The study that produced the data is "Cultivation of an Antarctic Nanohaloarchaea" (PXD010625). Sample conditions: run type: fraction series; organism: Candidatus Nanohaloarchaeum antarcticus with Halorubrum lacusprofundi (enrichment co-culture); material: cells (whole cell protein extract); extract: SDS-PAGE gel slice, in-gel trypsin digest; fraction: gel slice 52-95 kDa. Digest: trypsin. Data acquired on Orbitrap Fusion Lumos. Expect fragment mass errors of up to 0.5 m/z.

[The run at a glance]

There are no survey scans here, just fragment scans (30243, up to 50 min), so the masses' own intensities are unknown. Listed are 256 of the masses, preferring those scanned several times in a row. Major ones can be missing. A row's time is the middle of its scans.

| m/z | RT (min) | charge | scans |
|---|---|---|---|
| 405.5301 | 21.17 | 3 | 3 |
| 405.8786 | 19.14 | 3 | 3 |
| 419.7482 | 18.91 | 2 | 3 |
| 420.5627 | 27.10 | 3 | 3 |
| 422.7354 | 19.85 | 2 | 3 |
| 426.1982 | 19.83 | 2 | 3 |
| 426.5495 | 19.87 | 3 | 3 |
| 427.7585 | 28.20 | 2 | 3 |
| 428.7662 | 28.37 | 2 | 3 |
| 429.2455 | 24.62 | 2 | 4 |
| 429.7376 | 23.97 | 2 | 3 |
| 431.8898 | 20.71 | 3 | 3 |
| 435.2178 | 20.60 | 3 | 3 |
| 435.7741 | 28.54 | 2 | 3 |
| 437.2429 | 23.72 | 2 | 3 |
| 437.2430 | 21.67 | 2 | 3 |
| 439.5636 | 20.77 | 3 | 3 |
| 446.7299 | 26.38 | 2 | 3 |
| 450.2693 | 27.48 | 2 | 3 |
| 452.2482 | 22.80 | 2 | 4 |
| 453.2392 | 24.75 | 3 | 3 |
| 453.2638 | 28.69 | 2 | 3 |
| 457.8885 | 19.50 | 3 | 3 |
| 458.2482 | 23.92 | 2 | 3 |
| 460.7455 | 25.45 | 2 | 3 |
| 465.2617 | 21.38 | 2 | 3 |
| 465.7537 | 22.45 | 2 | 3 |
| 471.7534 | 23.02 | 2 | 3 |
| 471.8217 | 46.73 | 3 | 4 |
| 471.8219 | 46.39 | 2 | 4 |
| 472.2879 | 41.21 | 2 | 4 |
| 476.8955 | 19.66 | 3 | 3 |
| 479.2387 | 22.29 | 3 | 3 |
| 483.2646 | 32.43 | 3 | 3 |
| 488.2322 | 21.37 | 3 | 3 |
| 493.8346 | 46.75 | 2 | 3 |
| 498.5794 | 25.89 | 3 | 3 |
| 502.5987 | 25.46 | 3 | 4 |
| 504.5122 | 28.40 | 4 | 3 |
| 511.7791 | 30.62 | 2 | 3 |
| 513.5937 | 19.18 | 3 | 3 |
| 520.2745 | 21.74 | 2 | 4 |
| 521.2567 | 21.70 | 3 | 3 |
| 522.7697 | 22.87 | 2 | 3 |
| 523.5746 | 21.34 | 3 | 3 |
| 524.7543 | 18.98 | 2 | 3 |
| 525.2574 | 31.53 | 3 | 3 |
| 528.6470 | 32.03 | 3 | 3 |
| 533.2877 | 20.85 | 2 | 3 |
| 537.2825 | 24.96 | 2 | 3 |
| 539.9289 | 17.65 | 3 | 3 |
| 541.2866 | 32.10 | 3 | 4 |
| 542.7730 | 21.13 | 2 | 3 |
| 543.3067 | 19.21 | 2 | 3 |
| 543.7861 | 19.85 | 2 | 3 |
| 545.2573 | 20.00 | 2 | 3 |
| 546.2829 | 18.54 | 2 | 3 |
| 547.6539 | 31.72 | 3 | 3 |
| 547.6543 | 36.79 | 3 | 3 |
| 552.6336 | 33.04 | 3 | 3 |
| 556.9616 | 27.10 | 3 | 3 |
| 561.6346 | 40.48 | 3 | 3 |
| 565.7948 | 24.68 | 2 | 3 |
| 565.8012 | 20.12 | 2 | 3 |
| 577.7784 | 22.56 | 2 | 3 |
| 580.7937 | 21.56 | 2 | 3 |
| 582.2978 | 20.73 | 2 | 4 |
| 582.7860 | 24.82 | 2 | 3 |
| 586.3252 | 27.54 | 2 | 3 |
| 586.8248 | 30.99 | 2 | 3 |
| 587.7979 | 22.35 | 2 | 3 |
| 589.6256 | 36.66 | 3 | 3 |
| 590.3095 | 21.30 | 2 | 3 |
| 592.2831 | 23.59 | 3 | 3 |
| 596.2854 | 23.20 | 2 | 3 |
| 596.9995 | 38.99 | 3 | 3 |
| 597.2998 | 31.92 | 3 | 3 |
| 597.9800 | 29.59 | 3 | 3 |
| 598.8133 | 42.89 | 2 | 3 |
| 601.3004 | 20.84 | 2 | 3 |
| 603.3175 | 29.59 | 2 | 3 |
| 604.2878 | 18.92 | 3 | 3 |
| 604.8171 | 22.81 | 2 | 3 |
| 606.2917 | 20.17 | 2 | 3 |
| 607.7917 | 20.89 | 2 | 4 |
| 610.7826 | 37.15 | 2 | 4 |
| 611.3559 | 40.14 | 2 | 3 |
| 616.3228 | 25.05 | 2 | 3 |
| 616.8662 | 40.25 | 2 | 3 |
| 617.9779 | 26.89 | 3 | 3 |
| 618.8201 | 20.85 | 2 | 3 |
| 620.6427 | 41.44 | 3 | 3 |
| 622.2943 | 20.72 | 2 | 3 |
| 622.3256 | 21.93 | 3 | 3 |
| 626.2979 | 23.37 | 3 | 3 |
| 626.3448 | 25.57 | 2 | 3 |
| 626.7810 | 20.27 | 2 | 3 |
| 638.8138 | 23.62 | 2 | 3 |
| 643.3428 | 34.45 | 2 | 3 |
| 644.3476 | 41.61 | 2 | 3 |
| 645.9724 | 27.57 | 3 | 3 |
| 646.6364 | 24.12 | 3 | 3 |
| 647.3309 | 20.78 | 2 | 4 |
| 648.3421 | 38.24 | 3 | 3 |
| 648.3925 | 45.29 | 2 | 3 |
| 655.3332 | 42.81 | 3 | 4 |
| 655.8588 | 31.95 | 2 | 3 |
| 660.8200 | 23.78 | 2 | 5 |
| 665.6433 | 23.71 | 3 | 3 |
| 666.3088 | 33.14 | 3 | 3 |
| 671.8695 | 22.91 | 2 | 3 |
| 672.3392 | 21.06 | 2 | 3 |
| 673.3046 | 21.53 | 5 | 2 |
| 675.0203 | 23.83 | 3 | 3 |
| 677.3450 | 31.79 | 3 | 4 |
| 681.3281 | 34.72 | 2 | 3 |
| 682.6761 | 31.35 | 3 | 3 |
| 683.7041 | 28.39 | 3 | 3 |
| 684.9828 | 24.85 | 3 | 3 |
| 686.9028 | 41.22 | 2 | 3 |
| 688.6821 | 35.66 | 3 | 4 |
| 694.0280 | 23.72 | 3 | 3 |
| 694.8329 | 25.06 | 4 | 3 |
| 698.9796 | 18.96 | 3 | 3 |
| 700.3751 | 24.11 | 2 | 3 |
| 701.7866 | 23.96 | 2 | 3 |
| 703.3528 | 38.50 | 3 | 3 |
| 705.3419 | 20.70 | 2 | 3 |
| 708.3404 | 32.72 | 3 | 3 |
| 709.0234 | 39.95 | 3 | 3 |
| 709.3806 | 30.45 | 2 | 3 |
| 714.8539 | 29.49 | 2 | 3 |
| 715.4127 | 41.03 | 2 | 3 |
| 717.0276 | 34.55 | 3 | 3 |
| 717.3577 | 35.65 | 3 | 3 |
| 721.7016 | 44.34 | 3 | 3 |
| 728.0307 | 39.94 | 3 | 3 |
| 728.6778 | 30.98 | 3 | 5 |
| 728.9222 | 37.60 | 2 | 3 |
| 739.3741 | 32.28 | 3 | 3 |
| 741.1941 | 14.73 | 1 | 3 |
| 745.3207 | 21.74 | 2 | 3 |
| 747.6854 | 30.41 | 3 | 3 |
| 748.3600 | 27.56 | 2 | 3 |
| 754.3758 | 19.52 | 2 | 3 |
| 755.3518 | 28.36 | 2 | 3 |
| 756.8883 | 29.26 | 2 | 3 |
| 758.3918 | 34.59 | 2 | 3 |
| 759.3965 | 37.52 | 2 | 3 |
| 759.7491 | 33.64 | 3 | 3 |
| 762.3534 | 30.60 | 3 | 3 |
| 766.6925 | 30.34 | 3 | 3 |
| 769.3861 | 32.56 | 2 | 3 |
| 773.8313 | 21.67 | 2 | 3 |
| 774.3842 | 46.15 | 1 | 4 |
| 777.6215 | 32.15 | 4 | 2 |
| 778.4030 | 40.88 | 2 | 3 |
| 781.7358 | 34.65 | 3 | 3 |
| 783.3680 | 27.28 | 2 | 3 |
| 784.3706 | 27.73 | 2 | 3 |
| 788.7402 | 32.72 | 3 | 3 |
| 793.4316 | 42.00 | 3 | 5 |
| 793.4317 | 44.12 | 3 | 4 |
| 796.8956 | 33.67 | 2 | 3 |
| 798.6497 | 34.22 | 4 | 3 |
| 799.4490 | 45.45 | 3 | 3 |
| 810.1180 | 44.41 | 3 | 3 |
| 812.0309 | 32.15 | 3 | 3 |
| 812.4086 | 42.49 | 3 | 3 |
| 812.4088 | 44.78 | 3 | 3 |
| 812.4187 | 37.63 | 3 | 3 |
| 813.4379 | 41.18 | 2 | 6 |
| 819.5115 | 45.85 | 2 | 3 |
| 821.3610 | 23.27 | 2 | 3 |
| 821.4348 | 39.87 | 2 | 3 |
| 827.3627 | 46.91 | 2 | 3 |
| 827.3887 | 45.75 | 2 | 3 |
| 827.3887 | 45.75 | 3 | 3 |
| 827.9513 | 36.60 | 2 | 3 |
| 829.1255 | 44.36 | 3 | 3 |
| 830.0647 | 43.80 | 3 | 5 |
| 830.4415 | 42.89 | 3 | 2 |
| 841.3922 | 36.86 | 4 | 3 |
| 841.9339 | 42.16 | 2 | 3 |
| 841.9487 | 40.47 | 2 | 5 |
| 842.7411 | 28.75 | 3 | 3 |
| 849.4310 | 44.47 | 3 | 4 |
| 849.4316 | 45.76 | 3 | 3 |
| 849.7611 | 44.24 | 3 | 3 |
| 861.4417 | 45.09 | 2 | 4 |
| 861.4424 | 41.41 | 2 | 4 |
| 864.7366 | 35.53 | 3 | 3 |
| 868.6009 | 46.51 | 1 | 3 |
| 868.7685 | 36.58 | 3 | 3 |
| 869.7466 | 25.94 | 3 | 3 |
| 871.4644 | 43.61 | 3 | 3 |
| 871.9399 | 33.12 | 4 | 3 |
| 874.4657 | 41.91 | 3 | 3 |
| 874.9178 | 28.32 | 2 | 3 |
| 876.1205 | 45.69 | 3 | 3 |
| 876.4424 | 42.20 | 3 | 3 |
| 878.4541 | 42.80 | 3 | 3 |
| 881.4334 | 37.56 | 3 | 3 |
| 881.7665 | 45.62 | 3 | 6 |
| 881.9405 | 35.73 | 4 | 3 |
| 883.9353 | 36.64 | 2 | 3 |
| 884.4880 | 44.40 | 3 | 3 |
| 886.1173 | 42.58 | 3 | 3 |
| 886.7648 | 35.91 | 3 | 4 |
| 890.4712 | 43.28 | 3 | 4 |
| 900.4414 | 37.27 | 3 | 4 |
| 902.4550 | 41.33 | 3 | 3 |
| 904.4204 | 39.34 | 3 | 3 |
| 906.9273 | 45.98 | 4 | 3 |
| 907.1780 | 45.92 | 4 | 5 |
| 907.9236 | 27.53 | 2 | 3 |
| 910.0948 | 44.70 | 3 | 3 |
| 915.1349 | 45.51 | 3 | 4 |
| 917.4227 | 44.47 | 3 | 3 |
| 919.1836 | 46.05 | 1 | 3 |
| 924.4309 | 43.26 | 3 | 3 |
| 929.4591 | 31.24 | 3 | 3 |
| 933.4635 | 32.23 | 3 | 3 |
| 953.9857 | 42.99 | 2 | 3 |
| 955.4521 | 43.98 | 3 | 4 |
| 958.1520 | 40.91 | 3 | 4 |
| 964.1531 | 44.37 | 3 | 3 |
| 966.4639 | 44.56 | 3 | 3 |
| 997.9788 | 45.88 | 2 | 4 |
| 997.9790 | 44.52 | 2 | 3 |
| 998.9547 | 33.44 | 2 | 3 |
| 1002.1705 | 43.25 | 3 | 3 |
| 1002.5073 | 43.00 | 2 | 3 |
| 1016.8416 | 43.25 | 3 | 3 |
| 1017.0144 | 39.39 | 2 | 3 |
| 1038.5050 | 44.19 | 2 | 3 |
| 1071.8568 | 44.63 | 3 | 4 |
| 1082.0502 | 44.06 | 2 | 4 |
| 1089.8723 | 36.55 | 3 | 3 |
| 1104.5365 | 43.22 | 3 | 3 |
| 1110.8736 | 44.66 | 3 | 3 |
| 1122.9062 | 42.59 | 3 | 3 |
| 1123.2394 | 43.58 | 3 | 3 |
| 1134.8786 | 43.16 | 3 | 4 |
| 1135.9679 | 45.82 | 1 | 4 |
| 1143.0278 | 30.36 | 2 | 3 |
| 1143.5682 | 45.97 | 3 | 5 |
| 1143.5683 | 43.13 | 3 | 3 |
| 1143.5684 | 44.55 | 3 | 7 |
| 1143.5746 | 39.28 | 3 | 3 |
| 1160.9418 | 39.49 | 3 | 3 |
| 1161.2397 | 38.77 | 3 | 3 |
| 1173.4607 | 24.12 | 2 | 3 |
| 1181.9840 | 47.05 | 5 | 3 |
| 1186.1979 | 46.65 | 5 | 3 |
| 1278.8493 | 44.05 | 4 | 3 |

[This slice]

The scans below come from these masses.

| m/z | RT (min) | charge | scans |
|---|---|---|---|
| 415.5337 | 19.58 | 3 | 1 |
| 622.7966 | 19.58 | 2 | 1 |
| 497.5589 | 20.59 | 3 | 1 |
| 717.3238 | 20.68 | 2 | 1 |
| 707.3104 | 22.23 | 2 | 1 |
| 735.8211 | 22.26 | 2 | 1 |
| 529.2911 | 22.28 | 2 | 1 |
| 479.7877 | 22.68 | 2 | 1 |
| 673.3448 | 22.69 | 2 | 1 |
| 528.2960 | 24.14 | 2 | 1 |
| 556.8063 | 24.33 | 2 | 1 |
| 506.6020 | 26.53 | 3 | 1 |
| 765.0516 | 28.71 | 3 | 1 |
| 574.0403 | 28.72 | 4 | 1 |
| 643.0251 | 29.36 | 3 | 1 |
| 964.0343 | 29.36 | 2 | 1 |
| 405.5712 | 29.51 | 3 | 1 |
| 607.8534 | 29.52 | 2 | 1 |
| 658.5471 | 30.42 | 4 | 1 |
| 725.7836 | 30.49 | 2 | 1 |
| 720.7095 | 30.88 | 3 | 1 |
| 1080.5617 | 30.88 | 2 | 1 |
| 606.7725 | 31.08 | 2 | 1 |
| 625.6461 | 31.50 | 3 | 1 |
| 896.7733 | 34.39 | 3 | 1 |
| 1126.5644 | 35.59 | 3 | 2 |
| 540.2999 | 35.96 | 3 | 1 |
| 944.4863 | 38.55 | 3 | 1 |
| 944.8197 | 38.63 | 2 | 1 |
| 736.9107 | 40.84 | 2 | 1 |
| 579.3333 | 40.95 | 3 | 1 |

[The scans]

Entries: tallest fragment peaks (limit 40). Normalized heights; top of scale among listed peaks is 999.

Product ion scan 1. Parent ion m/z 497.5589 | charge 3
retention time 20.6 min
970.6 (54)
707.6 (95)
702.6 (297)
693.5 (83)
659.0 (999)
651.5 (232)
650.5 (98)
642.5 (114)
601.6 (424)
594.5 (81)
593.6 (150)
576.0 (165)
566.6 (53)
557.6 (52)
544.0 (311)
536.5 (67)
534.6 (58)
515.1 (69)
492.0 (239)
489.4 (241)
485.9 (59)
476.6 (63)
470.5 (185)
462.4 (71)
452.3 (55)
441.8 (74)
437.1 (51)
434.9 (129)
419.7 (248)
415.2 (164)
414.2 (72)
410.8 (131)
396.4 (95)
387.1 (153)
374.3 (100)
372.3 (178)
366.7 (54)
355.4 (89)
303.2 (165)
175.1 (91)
Assigned peaks: 355.4 y5^2+, 419.7 y6^2+, 470.5 y7^2+, 544.0 y8^2+, 601.6 y9^2+, 702.6 y11^2+, 410.8 y6-H2O^2+, 693.5 y11-H2O^2+, 387.1 b4-H2O, 175.1 y1 or b2, 659.0 y10^2+ or b11^2+
Best candidate: SSDDFTEPSH(cam)RR (favoured, 65%)

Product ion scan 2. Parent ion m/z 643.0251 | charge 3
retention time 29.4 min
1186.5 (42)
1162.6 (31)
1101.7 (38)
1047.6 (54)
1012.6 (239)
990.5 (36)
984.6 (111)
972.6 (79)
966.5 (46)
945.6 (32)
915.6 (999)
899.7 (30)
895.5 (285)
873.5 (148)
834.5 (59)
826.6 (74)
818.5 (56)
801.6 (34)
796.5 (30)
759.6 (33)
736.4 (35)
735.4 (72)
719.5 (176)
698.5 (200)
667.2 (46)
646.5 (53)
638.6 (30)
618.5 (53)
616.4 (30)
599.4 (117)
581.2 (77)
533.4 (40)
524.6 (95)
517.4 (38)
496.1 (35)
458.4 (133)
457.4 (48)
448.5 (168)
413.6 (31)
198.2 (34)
Assigned peaks: 517.4 y5, 618.5 y6, 719.5 y7, 818.5 y8, 915.6 y9, 458.4 y9^2+, 1101.7 y11, 599.4 b5, 698.5 b6, 826.6 b7, 457.4 b8^2+, 1012.6 b9, 895.5 b8-H2O, 448.5 b8-H2O^2+, 646.5 b12-H2O^2+, 984.6 a9
Best candidate: RLEEAVQSVPVTTGATLR (secure, 99%)

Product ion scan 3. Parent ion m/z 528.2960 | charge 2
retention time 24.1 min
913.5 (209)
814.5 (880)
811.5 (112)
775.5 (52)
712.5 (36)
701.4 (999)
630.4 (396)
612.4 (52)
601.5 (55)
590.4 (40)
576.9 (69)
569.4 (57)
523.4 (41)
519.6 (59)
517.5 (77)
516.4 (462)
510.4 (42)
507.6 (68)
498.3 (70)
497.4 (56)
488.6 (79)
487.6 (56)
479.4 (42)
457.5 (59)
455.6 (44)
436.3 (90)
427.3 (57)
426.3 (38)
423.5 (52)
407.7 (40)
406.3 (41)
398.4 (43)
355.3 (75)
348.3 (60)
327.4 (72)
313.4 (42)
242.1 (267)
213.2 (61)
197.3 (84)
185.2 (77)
Assigned peaks: 348.3 y4, 516.4 y6, 630.4 y7, 701.4 y8, 814.5 y9, 913.5 y10, 457.5 y10^2+, 242.1 b3, 355.3 b4, 426.3 b5, 498.3 y6-H2O, 612.4 y7-H2O, 523.4 b6-NH3, 327.4 a4, 398.4 a5, 517.5 y6 M+1
Best candidate: AAVLANPAGSGK (secure, 99%)

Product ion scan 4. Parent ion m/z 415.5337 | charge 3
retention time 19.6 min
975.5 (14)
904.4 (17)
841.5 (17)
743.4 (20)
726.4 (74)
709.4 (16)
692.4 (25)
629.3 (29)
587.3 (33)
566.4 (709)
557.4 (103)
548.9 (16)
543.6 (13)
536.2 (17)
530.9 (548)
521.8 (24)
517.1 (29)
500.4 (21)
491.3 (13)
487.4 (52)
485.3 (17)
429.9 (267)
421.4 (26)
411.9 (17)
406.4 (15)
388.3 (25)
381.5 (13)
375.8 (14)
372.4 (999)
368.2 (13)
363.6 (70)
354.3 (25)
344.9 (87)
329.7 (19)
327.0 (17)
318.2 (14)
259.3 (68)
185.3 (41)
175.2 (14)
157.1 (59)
Assigned peaks: 388.3 y3, 259.3 y4^2+, 743.4 y6, 372.4 y6^2+, 429.9 y7^2+, 487.4 y8^2+, 530.9 y9^2+, 354.3 y9^3+, 566.4 y10^2+, 185.3 b2, 500.4 y4-NH3, 629.3 y5-NH3, 726.4 y6-NH3, 521.8 y9-H2O^2+, 557.4 y10-H2O^2+
Best candidate: IASDDPEERGR (secure, 99%)

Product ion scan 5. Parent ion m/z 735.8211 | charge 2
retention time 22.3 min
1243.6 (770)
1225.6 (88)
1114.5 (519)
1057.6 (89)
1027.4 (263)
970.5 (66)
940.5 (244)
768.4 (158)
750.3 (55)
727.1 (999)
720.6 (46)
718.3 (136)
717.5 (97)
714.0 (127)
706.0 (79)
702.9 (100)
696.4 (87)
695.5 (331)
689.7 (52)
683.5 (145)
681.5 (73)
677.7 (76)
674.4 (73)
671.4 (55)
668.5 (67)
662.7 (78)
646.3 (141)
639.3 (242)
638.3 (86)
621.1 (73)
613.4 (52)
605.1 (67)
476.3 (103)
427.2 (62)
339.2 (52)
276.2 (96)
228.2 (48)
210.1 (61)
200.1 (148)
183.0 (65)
Assigned peaks: 276.2 y2, 476.3 y4, 639.3 y5, 768.4 y6, 940.5 y7, 1027.4 y8, 1114.5 y9, 1243.6 y10, 228.2 b2, 750.3 y6-H2O, 1225.6 y10-H2O, 613.4 y10-H2O^2+, 210.1 b2-H2O, 339.2 b3-H2O, 427.2 b4-NH3, 200.1 a2, 727.1 p-H2O^2+
Best candidate: QVESSD(cam)EYAETR (favoured, 70%)

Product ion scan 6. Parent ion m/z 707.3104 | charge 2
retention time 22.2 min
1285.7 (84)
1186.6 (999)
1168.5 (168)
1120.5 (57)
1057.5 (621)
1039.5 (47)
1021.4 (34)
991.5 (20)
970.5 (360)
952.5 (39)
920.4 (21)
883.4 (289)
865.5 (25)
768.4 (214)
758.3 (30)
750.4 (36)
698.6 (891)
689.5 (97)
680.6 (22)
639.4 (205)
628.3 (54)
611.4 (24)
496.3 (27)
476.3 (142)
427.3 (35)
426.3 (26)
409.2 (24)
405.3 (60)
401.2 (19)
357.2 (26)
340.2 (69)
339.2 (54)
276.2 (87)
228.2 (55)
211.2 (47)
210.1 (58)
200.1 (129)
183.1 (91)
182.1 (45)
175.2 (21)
Assigned peaks: 175.2 y1, 276.2 y2, 405.3 y3, 476.3 y4, 639.4 y5, 768.4 y6, 883.4 y7, 970.5 y8, 1057.5 y9, 1186.6 y10, 1285.7 y11, 228.2 b2, 357.2 b3, 750.4 y6-H2O, 865.5 y7-H2O, 952.5 y8-H2O, 1039.5 y9-H2O, 1168.5 y10-H2O, 210.1 b2-H2O, 339.2 b3-H2O, 340.2 b3-NH3, 426.3 b4-H2O, 427.3 b4-NH3, 628.3 b6-H2O, 758.3 b7-NH3, 920.4 b8-H2O, 991.5 b9-H2O, 1120.5 b10-H2O, 200.1 a2, 698.6 p-H2O^2+
Best candidate: QVESSDEYAETR (secure, 99%)

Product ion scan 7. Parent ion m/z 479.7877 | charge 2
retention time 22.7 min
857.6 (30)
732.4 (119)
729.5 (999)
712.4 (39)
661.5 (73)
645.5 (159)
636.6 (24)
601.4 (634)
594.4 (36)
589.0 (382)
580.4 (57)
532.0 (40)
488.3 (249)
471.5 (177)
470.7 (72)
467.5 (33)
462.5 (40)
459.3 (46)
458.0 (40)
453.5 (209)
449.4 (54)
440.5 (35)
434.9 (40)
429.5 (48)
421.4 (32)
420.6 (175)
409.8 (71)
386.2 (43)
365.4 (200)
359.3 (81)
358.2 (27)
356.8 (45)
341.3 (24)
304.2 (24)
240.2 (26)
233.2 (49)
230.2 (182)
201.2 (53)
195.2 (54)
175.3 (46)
Assigned peaks: 175.3 y1, 359.3 y3, 488.3 y4, 601.4 y5, 729.5 y6, 365.4 y6^2+, 857.6 y7, 230.2 b2, 358.2 b3, 712.4 y6-NH3, 420.6 y7-H2O^2+, 453.5 b4-H2O
Best candidate: TQKLEAIR (secure, 99%)

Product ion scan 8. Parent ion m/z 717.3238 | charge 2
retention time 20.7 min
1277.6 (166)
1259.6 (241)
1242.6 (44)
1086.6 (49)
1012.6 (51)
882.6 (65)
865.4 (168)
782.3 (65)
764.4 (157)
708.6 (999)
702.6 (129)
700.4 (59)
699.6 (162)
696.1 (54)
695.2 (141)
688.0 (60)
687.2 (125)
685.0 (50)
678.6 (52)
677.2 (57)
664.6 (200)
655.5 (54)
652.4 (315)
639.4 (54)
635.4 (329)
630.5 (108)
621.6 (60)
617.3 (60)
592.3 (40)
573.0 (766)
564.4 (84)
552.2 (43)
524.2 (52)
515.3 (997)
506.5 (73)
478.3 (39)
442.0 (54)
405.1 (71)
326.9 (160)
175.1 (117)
Assigned peaks: 652.4 y5, 882.6 y7, 442.0 y7^2+, 515.3 y8^2+, 573.0 y9^2+, 1259.6 y10, 405.1 b4, 552.2 b5, 782.3 b7, 865.4 y7-NH3, 1012.6 y8-NH3, 524.2 a5, 175.1 b2 or y1, 630.5 y10^2+ or b11^2+, 635.4 y5-NH3 or b6-H2O, 764.4 y6-NH3 or b7-H2O, 708.6 p-H2O^2+
Best candidate: SSDDFTEPSHRR (secure, 99%)

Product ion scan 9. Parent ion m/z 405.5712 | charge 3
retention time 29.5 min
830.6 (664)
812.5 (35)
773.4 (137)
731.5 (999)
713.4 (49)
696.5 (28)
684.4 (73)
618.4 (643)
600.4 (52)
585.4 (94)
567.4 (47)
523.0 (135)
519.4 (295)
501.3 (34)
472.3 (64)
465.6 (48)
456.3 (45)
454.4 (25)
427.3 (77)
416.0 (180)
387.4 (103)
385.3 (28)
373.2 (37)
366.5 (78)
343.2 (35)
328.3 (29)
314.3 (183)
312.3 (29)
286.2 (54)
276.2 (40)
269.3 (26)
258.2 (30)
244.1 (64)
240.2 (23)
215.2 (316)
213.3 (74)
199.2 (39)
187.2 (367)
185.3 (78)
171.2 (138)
Assigned peaks: 276.2 y2, 519.4 y4, 618.4 y5, 731.5 y6, 366.5 y6^2+, 830.6 y7, 416.0 y7^2+, 472.3 y8^2+, 185.3 b2, 385.3 b4, 696.5 b7, 258.2 y2-H2O, 501.3 y4-H2O, 600.4 y5-H2O, 713.4 y6-H2O, 812.5 y7-H2O
Best candidate: ALSLVIVDQEK (secure, 99%)

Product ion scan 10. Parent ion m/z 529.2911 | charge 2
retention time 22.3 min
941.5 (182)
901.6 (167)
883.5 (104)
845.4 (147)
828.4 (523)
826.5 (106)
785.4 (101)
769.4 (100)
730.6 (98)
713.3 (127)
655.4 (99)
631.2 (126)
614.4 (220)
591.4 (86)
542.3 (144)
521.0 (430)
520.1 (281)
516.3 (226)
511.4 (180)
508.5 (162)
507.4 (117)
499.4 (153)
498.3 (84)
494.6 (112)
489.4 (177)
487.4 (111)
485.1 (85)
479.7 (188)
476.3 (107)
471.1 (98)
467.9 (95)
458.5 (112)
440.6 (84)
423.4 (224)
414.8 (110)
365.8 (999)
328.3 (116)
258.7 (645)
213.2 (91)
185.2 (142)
Assigned peaks: 516.3 y4, 258.7 y4^2+, 730.6 y6, 365.8 y6^2+, 845.4 y7, 423.4 y7^2+, 213.2 b2, 328.3 b3, 542.3 b5, 826.5 b7, 883.5 b8, 614.4 y5-NH3, 713.3 y6-NH3, 828.4 y7-NH3, 941.5 y8-NH3, 185.2 a2
Best candidate: VLDVDQRGR (secure, 99%)

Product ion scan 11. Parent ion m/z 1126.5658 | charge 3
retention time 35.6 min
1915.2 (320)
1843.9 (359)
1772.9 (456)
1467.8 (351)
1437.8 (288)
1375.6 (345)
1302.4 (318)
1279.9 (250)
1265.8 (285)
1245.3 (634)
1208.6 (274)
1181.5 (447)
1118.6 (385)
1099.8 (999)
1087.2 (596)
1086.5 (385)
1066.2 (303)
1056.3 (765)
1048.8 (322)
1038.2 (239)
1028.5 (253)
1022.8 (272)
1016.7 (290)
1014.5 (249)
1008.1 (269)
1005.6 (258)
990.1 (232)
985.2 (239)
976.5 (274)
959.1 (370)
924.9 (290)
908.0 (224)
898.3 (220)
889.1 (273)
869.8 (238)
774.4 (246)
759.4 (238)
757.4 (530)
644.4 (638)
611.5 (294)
Assigned peaks: 644.4 y7, 757.4 y8, 1208.6 y12, 1265.8 y13, 1437.8 y15, 1772.9 y18, 1843.9 y19, 1056.3 y22^2+, 1099.8 y23^2+, 1181.5 y24^2+, 1245.3 y26^2+, 1375.6 y28^2+, 976.5 y10-NH3, 759.4 b8-NH3
Best candidate: ISNAGSVFLGAYSPVAAGDYATGTNHVLPTNGGAK (probable, 90%)

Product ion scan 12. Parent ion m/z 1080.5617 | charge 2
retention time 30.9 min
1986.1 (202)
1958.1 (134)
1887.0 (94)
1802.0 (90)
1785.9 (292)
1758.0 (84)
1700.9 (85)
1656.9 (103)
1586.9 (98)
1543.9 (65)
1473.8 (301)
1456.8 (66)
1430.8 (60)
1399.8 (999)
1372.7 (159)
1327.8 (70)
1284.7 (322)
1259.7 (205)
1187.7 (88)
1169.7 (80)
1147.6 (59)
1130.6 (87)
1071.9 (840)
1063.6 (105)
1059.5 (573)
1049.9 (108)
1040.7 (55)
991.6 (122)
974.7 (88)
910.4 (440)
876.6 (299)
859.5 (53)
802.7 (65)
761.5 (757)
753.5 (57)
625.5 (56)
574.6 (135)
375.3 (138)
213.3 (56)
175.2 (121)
Assigned peaks: 175.2 y1, 375.3 y3, 761.5 y7, 876.6 y8, 991.6 y9, 1147.6 y10, 574.6 y10^2+, 802.7 y14^2+, 910.4 y16^2+, 974.7 y17^2+, 213.3 b2, 1169.7 b10, 1284.7 b11, 1399.8 b12, 1456.8 b13, 1543.9 b14, 1656.9 b15, 1785.9 b16, 1887.0 b17, 1986.1 b18, 1130.6 y10-NH3, 1259.7 y11-NH3, 1372.7 y12-NH3, 1473.8 y13-NH3, 1586.9 y14-NH3, 1700.9 y15-NH3, 1802.0 y16-NH3, 753.5 b7-H2O, 1758.0 a16, 1958.1 a18, 1071.9 p-H2O^2+
Best candidate: VLETNLTIERDDGSLETVR (secure, 99%)

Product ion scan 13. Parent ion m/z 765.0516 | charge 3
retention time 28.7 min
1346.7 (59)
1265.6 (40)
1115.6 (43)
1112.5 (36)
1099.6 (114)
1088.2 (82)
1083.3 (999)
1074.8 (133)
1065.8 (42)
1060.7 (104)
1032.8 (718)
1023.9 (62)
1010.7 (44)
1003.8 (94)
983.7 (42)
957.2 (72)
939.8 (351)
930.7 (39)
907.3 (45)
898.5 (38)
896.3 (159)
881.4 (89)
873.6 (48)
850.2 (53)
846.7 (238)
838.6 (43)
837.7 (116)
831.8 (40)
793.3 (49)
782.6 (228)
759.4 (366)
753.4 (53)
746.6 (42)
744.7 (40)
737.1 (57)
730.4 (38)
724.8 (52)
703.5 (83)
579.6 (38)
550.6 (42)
Assigned peaks: 782.6 y13^2+, 846.7 y14^2+, 896.3 y15^2+, 939.8 y16^2+, 1003.8 y17^2+, 1032.8 y18^2+, 1083.3 y19^2+, 730.4 b7, 1265.6 b12, 898.5 y7-NH3, 1010.7 y8-H2O, 837.7 y14-H2O^2+, 759.4 p-H2O^3+
Best candidate: KTGESVQGGYEEINEEIVRR (secure, 99%)

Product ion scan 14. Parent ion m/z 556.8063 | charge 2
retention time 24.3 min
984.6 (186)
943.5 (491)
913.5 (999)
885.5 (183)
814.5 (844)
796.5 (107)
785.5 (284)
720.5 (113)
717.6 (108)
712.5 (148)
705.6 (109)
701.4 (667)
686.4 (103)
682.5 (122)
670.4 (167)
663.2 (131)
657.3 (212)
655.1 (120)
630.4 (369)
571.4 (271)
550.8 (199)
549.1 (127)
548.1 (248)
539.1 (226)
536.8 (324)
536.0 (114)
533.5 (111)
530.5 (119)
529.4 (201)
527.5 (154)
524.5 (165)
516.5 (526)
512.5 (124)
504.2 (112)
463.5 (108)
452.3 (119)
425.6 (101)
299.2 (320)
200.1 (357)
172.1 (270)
Against scan 3, the neutral mass is about 57.02 Da heavier. Shared peaks include scan 3's y6, y7, y8, y9 and y10. Moved by the same mass: that scan's b3 to 299.2.
Assigned peaks: 516.5 y6, 630.4 y7, 701.4 y8, 814.5 y9, 913.5 y10, 984.6 y11, 200.1 b2, 299.2 b3, 796.5 y9-H2O, 172.1 a2
Best candidate: (cam)-AAVLANPAGSGK (favoured, 75%)

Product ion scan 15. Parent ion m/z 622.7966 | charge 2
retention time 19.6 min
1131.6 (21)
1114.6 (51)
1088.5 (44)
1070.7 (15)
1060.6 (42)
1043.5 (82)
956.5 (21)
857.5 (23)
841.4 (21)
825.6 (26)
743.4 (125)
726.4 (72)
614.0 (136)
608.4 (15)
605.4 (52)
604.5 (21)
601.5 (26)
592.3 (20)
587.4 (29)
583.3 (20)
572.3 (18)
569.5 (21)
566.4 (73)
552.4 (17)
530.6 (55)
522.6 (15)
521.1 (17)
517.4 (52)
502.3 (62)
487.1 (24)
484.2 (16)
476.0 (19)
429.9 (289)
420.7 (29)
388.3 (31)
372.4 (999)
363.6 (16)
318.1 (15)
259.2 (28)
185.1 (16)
Same neutral mass as scan 4, in a different charge state and at about the same time. Recurring here: that scan's y3, y6, y6^2+, y7^2+ and y10^2+.
Assigned peaks: 388.3 y3, 517.4 y4, 743.4 y6, 372.4 y6^2+, 429.9 y7^2+, 1060.6 y9, 1131.6 y10, 566.4 y10^2+, 502.3 b5, 857.5 b8, 726.4 y6-NH3, 841.4 y7-NH3, 420.7 y7-H2O^2+, 956.5 y8-NH3, 1043.5 y9-NH3, 1114.6 y10-NH3, 614.0 p-H2O^2+
Best candidate: IASDDPEERGR (secure, 99%)

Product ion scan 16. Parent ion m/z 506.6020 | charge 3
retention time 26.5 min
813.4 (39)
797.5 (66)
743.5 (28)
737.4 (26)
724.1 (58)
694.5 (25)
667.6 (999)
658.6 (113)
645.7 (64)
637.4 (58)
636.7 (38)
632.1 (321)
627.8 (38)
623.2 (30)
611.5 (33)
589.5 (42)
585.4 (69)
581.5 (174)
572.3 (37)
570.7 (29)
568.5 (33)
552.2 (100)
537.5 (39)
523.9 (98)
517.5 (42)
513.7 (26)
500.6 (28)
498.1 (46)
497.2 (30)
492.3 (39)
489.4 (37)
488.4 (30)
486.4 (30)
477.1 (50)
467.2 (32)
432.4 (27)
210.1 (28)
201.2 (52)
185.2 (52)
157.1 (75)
Assigned peaks: 432.4 y4, 467.2 y8^2+, 523.9 y9^2+, 581.5 y10^2+, 632.1 y11^2+, 667.6 y12^2+, 185.2 b2, 585.4 b6, 658.6 y12-H2O^2+
Best candidate: ALATDISREESVAR (secure, 99%)

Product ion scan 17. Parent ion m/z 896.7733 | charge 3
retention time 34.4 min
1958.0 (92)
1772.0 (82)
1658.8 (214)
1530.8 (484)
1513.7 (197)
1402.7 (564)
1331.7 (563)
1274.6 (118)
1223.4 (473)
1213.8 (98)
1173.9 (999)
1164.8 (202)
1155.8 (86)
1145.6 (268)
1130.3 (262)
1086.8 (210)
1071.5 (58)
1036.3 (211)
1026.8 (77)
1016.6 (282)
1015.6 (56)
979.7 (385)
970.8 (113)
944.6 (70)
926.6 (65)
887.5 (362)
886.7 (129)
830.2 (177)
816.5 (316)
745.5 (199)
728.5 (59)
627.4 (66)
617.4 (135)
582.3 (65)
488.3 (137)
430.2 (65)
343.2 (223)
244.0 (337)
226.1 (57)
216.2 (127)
Assigned peaks: 488.3 y4, 617.4 y5, 745.5 y6, 816.5 y7, 887.5 y8, 1016.6 y9, 1145.6 y10, 1274.6 y11, 1331.7 y12, 1402.7 y13, 1530.8 y14, 1658.8 y15, 830.2 y15^2+, 1772.0 y16, 886.7 y16^2+, 1958.0 y18, 979.7 y18^2+, 1036.3 y19^2+, 1086.8 y20^2+, 1130.3 y21^2+, 1173.9 y22^2+, 1223.4 y23^2+, 244.0 b2, 343.2 b3, 430.2 b4, 728.5 y6-NH3, 1513.7 y14-NH3, 970.8 y18-H2O^2+, 1164.8 y22-H2O^2+, 226.1 b2-H2O, 216.2 a2
Best candidate: NEVSSTIGELKQAGEEEAAQEAIER (secure, 99%)

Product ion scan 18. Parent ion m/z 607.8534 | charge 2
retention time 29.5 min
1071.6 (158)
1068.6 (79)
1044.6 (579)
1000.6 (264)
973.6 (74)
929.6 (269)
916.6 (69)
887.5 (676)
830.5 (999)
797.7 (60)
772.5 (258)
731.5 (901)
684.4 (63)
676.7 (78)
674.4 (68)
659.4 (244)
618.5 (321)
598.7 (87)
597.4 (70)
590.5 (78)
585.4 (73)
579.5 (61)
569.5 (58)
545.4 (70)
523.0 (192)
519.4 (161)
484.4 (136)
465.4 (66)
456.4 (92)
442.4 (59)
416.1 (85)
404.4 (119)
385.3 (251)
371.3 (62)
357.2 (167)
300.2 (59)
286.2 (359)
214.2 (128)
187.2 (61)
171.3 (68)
Same neutral mass as scan 9, in a different charge state and at about the same time. Recurring here: scan 9's b4, y4, y5, y6, y7 and y7^2+.
Assigned peaks: 404.4 y3, 519.4 y4, 618.5 y5, 731.5 y6, 830.5 y7, 416.1 y7^2+, 385.3 b4, 484.4 b5, 597.4 b6, 1068.6 b10, 579.5 b6-H2O, 456.4 a5, 569.5 a6, 357.2 a4 or y6-H2O^2+, 598.7 p-H2O^2+
Best candidate: ALSLVIVDQEK (secure, 99%)

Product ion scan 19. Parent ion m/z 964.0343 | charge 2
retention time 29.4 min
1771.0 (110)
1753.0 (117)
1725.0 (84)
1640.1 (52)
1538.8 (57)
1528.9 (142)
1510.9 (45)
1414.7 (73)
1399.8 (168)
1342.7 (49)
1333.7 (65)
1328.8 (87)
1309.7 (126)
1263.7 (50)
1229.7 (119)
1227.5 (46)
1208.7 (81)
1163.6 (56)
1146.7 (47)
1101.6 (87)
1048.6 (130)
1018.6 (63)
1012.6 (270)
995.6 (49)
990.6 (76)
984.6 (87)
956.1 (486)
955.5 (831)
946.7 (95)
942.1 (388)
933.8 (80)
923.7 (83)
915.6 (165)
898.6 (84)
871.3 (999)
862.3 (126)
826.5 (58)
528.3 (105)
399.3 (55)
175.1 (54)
The same neutral mass as scan 2, at another charge and at about the same time. The peaks in common include scan 2's b7, b9, y9 and y11.
Assigned peaks: 175.1 y1, 915.6 y9, 1101.6 y11, 1229.7 y12, 1328.8 y13, 1399.8 y14, 1528.9 y15, 1771.0 y17, 399.3 b3, 528.3 b4, 826.5 b7, 1012.6 b9, 1208.7 b11, 1309.7 b12, 1538.8 b15, 1753.0 b17, 898.6 y9-NH3, 995.6 b9-NH3, 984.6 a9, 1725.0 a17, 955.5 p-H2O^2+
Best candidate: RLEEAVQSVPVTTGATLR (secure, 99%)

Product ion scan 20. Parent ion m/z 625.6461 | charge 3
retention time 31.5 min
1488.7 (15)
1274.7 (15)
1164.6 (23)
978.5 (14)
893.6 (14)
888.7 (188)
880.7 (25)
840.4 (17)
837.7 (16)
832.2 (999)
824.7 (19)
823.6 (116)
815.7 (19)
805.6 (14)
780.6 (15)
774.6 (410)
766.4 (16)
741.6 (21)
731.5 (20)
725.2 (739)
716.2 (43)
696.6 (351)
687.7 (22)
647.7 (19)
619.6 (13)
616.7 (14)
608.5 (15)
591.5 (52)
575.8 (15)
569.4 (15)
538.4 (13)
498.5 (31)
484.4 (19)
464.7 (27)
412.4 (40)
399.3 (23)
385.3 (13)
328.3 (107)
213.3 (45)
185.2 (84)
Assigned peaks: 538.4 y4, 823.6 y6, 412.4 y6^2+, 498.5 y8^2+, 696.6 y12^2+, 464.7 y12^3+, 725.2 y13^2+, 774.6 y14^2+, 832.2 y15^2+, 888.7 y16^2+, 213.3 b2, 328.3 b3, 484.4 b5, 880.7 b9, 1164.6 y10-NH3, 687.7 y12-H2O^2+, 185.2 a2, 399.3 a4, 824.7 y6 M+1
Best candidate: VLDVGPLGEGDERFSER (secure, 99%)

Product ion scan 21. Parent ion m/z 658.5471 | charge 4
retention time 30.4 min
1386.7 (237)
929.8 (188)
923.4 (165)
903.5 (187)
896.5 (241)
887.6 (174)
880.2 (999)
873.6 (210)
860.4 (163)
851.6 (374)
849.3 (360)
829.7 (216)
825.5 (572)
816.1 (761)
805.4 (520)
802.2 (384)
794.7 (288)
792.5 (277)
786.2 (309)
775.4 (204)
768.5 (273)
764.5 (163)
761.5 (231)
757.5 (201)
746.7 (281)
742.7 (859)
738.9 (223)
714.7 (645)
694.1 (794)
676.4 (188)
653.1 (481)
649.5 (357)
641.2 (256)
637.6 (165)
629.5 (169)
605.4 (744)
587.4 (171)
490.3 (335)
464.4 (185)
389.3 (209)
Assigned peaks: 389.3 y5, 490.3 y6, 605.4 y7, 768.5 y8, 825.5 y9, 896.5 y10, 746.7 b12^2+, 587.4 y7-H2O
Best candidate: LGPLM(cam)YDEDRDEPFAGYDTGAGGK (outside chance, 10%); or LGPLMYD(cam)EDRDEPFAGYDTGAGGK (outside chance, 5%); or LGPLMYDEDRDE(cam)PFAGYDTGAGGK (outside chance, 5%); or LGPLMYDED(cam)RDEPFAGYDTGAGGK (outside chance, 5%)
These differ only in where the modification sits.

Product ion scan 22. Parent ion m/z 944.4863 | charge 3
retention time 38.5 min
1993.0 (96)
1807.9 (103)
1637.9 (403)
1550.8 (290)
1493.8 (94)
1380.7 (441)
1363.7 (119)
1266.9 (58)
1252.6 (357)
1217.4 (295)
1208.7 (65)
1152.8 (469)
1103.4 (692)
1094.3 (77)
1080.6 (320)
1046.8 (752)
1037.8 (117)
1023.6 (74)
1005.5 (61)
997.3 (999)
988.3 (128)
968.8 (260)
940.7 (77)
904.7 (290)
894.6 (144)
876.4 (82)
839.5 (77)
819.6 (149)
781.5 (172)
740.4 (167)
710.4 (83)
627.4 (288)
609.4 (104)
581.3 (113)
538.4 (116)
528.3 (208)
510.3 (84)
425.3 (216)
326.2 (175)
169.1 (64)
Assigned peaks: 581.3 y4, 710.4 y5, 781.5 y6, 894.6 y7, 1023.6 y8, 1080.6 y9, 1252.6 y11, 1380.7 y12, 1493.8 y13, 1550.8 y14, 1637.9 y15, 819.6 y15^2+, 1807.9 y17, 904.7 y17^2+, 968.8 y19^2+, 1993.0 y20, 997.3 y20^2+, 1046.8 y21^2+, 1103.4 y22^2+, 1152.8 y23^2+, 1217.4 y24^2+, 1266.9 y25^2+, 528.3 b5, 627.4 b6, 740.4 b7, 839.5 b8, 1005.5 y8-H2O, 988.3 y20-H2O^2+, 1037.8 y21-H2O^2+, 1094.3 y22-H2O^2+, 510.3 b5-H2O, 609.4 b6-H2O, 876.4 y16^2+ or b19^2+, 1363.7 y12-NH3 or y27-H2O^2+
Best candidate: SDPVEVIVGGAGLSGIQTAGEIAEYRDK (secure, 99%)

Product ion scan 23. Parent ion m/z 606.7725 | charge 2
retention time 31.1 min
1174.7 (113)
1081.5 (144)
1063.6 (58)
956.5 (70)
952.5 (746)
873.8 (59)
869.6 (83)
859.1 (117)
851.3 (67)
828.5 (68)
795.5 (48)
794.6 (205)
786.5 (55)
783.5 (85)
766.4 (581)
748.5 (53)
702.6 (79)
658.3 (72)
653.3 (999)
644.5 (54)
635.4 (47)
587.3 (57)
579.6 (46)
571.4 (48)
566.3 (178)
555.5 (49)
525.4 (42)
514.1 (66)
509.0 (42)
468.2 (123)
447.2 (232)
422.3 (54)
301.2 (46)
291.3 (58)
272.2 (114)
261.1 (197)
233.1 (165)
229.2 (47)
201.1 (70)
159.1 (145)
Assigned peaks: 291.3 y3, 422.3 y4, 566.3 y6, 653.3 y7, 766.4 y8, 952.5 y9, 1081.5 y10, 261.1 b2, 447.2 b3, 635.4 y7-H2O, 748.5 y8-H2O, 1063.6 y10-H2O, 233.1 a2, 159.1 imm. W
Best candidate: MEWISGSMGSK (secure, 99%)

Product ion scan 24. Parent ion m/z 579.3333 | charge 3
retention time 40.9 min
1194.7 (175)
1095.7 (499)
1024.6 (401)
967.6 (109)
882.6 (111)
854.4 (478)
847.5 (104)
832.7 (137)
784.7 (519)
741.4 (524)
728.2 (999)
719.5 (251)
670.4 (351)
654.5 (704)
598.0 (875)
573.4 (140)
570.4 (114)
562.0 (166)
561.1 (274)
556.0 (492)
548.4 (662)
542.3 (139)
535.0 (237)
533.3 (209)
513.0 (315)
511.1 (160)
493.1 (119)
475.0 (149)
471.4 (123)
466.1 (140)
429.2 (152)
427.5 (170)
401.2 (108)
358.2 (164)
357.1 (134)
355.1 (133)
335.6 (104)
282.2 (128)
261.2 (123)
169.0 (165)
Assigned peaks: 533.3 y5, 670.4 y6, 335.6 y6^2+, 741.4 y7, 854.4 y8, 967.6 y9, 1024.6 y10, 513.0 y10^2+, 1095.7 y11, 548.4 y11^2+, 1194.7 y12, 598.0 y12^2+, 654.5 y13^2+, 728.2 y14^2+, 784.7 y15^2+, 556.0 y16^3+, 169.0 b2, 282.2 b3, 429.2 b4, 542.3 b5, 882.6 b9, 401.2 a4, 573.4 p-H2O^3+
Best candidate: APLFLVAGIIAHEAGTR (secure, 99%)

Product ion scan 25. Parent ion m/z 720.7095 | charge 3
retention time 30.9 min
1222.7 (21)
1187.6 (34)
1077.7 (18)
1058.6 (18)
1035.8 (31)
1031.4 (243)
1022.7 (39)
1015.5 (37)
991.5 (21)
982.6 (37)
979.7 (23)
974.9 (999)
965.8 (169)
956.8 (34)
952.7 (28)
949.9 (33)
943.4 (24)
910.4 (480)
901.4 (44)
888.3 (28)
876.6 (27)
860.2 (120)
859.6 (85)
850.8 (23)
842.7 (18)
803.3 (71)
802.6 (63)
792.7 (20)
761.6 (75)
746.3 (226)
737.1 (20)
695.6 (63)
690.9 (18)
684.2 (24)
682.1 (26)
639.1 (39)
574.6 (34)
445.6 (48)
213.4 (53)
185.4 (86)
Same neutral mass as scan 12, at another charge and at about the same time. Recurring here: scan 12's y7, y8, y9, y10^2+, y14^2+, y16^2+ and y17^2+.
Assigned peaks: 761.6 y7, 876.6 y8, 991.5 y9, 574.6 y10^2+, 639.1 y11^2+, 695.6 y12^2+, 746.3 y13^2+, 802.6 y14^2+, 859.6 y15^2+, 910.4 y16^2+, 974.9 y17^2+, 1031.4 y18^2+, 185.4 a2, 965.8 y17-H2O^2+ or y17-NH3^2+
Best candidate: VLETNLTIERDDGSLETVR (secure, 99%)

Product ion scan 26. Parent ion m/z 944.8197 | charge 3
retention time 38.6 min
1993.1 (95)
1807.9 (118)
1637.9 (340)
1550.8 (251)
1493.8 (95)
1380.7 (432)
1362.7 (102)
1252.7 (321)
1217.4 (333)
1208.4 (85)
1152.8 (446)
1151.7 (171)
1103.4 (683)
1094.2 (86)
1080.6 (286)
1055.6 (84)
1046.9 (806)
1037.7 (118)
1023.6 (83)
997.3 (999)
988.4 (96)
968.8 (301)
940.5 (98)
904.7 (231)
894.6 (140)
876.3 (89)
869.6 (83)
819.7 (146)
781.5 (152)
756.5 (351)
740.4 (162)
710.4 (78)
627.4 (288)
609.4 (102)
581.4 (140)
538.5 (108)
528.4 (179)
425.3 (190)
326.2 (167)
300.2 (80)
Assigned peaks: 581.4 y4, 710.4 y5, 781.5 y6, 894.6 y7, 1023.6 y8, 1080.6 y9, 1151.7 y10, 1252.7 y11, 1380.7 y12, 1493.8 y13, 1550.8 y14, 1637.9 y15, 819.7 y15^2+, 876.3 y16^2+, 1807.9 y17, 904.7 y17^2+, 968.8 y19^2+, 1993.1 y20, 997.3 y20^2+, 1046.9 y21^2+, 1103.4 y22^2+, 1152.8 y23^2+, 1217.4 y24^2+, 300.2 b3, 528.4 b5, 627.4 b6, 740.4 b7, 1362.7 y12-H2O, 1037.7 y21-H2O^2+, 1094.2 y22-H2O^2+, 609.4 b6-H2O
Best candidate: SDPVEVIVGGAGLSGIQTAGEIAEYRDK at M+1 (secure, 99%)

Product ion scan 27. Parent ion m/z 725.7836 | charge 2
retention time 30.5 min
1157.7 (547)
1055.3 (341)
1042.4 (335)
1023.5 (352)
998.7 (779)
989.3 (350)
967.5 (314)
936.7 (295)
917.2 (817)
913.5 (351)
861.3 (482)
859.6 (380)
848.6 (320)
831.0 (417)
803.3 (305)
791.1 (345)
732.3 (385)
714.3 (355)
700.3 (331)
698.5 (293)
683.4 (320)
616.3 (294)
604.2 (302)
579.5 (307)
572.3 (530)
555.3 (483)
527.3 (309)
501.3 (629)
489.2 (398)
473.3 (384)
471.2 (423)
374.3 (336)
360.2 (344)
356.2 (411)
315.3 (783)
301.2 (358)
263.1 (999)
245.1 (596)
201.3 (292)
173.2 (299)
Assigned peaks: 263.1 y2, 201.3 b2, 315.3 b3, 501.3 b4, 572.3 b5, 700.3 b6, 555.3 b5-NH3, 173.2 a2
Best candidate: SLNWAQDDEEDE (secure, 99%)

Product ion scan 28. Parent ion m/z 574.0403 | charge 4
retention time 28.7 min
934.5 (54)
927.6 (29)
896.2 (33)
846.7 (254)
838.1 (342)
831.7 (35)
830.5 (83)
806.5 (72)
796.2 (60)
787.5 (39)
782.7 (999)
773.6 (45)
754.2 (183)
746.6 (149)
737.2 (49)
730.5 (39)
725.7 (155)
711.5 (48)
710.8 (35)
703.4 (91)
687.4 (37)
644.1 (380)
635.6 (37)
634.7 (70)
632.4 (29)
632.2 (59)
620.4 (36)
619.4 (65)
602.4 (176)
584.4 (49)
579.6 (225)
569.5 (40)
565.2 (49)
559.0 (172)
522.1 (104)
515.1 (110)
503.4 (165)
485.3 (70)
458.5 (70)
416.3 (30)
The same neutral mass as scan 13, in a different charge state and at about the same time. Recurring here: that scan's b7, y13^2+, y14^2+ and y15^2+.
Assigned peaks: 515.1 y8^2+, 579.6 y9^2+, 644.1 y10^2+, 725.7 y11^2+, 754.2 y12^2+, 782.7 y13^2+, 522.1 y13^3+, 846.7 y14^2+, 896.2 y15^2+, 416.3 b4, 503.4 b5, 602.4 b6, 730.5 b7, 787.5 b8, 746.6 b14^2+, 485.3 b5-H2O, 584.4 b6-H2O
Best candidate: KTGESVQGGYEEINEEIVRR (secure, 99%)

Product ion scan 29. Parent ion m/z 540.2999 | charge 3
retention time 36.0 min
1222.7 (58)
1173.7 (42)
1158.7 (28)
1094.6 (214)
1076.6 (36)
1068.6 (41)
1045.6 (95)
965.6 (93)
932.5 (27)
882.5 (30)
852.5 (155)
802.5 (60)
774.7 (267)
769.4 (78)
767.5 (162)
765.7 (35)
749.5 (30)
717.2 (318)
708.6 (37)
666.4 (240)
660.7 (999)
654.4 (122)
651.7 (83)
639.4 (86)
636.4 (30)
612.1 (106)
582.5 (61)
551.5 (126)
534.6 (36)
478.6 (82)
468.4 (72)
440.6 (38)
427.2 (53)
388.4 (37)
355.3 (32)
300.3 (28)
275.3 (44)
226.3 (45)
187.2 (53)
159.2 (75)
Assigned peaks: 275.3 y2, 388.4 y3, 551.5 y4, 666.4 y5, 852.5 y6, 965.6 y7, 1094.6 y8, 1222.7 y9, 612.1 y9^2+, 660.7 y10^2+, 717.2 y11^2+, 478.6 y11^3+, 774.7 y12^2+, 187.2 b2, 300.3 b3, 654.4 b6, 767.5 b7, 1068.6 b9, 1076.6 y8-H2O, 651.7 y10-H2O^2+, 636.4 b6-H2O, 749.5 b7-H2O, 468.4 b8-H2O^2+
Best candidate: ADLPKELWDYLKK (secure, 99%)

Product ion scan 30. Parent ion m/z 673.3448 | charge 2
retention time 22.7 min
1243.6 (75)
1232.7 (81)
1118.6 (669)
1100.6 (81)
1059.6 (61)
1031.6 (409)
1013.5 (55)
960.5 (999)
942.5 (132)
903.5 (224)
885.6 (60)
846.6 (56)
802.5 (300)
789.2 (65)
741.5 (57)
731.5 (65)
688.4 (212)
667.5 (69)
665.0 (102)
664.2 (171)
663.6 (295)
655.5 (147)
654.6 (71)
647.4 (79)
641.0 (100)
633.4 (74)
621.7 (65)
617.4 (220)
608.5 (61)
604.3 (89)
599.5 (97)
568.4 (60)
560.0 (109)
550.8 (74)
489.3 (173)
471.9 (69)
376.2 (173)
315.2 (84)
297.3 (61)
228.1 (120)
Assigned peaks: 376.2 y4, 489.3 y5, 617.4 y6, 688.4 y7, 802.5 y8, 903.5 y9, 960.5 y10, 1031.6 y11, 1118.6 y12, 560.0 y12^2+, 1232.7 y13, 228.1 b2, 315.2 b3, 885.6 y9-H2O, 942.5 y10-H2O, 471.9 y10-H2O^2+, 1013.5 y11-H2O, 1100.6 y12-H2O, 297.3 b3-H2O, 664.2 p-H2O^2+
Best candidate: LNSAGTNAQLGGSR (secure, 99%)

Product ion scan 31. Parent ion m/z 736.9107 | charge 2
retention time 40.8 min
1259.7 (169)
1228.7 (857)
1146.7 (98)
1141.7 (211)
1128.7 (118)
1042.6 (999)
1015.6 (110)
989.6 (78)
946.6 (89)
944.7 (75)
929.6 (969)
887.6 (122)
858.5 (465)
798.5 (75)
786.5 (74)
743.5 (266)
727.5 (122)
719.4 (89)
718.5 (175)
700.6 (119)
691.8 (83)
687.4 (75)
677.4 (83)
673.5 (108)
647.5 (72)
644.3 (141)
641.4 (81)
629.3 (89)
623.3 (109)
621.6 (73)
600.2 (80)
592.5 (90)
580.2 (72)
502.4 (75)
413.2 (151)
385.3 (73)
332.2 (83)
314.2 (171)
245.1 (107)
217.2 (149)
Assigned peaks: 644.3 y5, 743.5 y6, 858.5 y7, 929.6 y8, 1042.6 y9, 1141.7 y10, 1228.7 y11, 245.1 b2, 332.2 b3, 314.2 b3-H2O, 413.2 b4-H2O, 217.2 a2
Best candidate: LMSVIADVNELIR (secure, 99%)

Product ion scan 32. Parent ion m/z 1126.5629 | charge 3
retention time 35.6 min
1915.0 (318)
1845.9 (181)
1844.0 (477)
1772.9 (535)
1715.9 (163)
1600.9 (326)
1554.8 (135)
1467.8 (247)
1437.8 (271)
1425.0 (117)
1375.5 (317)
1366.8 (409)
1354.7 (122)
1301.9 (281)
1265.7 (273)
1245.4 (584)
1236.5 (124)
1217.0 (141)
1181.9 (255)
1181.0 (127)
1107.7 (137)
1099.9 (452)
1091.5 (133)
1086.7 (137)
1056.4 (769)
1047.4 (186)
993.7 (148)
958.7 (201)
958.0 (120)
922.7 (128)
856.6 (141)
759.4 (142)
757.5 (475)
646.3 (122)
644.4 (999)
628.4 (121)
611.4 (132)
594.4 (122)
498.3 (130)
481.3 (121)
Same precursor as scan 11 and at about the same time. Shared peaks include scan 11's y13, y15, y18, y19, y22^2+, y23^2+, y26^2+ and y28^2+.
Assigned peaks: 644.4 y7, 757.5 y8, 856.6 y9, 993.7 y10, 1107.7 y11, 1265.7 y13, 1366.8 y14, 1437.8 y15, 1600.9 y16, 1715.9 y17, 1772.9 y18, 1844.0 y19, 922.7 y19^2+, 1915.0 y20, 958.0 y20^2+, 1056.4 y22^2+, 1099.9 y23^2+, 1181.0 y24^2+, 1217.0 y25^2+, 1245.4 y26^2+, 1301.9 y27^2+, 1375.5 y28^2+, 1425.0 y29^2+, 611.4 b7-H2O, 759.4 b8-NH3
Best candidate: ISNAGSVFLGAYSPVAAGDYATGTNHVLPTNGGAK (secure, 99%)

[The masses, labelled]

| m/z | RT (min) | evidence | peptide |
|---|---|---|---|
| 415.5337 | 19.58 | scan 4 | IASDDPEERGR |
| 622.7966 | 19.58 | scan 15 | IASDDPEERGR |
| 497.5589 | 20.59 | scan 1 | SSDDFTEPSH(cam)RR (uncertain) |
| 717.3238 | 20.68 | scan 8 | SSDDFTEPSHRR |
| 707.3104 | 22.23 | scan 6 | QVESSDEYAETR |
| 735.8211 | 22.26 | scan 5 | QVESSD(cam)EYAETR (uncertain) |
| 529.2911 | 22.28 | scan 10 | VLDVDQRGR |
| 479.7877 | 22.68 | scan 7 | TQKLEAIR |
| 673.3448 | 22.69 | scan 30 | LNSAGTNAQLGGSR |
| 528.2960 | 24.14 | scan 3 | AAVLANPAGSGK |
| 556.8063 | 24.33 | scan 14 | (cam)-AAVLANPAGSGK (uncertain) |
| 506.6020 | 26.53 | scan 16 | ALATDISREESVAR |
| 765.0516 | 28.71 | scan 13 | KTGESVQGGYEEINEEIVRR |
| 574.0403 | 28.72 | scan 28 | KTGESVQGGYEEINEEIVRR |
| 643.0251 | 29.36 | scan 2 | RLEEAVQSVPVTTGATLR |
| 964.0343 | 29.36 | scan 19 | RLEEAVQSVPVTTGATLR |
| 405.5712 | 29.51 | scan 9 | ALSLVIVDQEK |
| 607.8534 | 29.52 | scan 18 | ALSLVIVDQEK |
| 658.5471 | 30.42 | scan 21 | LGPLM(cam)YDEDRDEPFAGYDTGAGGK (only a guess) |
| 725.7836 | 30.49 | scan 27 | SLNWAQDDEEDE |
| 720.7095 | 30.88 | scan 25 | VLETNLTIERDDGSLETVR |
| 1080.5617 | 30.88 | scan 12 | VLETNLTIERDDGSLETVR |
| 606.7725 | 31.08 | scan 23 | MEWISGSMGSK |
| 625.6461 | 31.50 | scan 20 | VLDVGPLGEGDERFSER |
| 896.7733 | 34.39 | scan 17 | NEVSSTIGELKQAGEEEAAQEAIER |
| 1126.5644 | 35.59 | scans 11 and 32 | ISNAGSVFLGAYSPVAAGDYATGTNHVLPTNGGAK |
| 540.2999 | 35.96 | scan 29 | ADLPKELWDYLKK |
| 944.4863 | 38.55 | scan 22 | SDPVEVIVGGAGLSGIQTAGEIAEYRDK |
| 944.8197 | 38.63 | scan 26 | SDPVEVIVGGAGLSGIQTAGEIAEYRDK at M+1 |
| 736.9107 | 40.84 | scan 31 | LMSVIADVNELIR |
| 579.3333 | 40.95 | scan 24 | APLFLVAGIIAHEAGTR |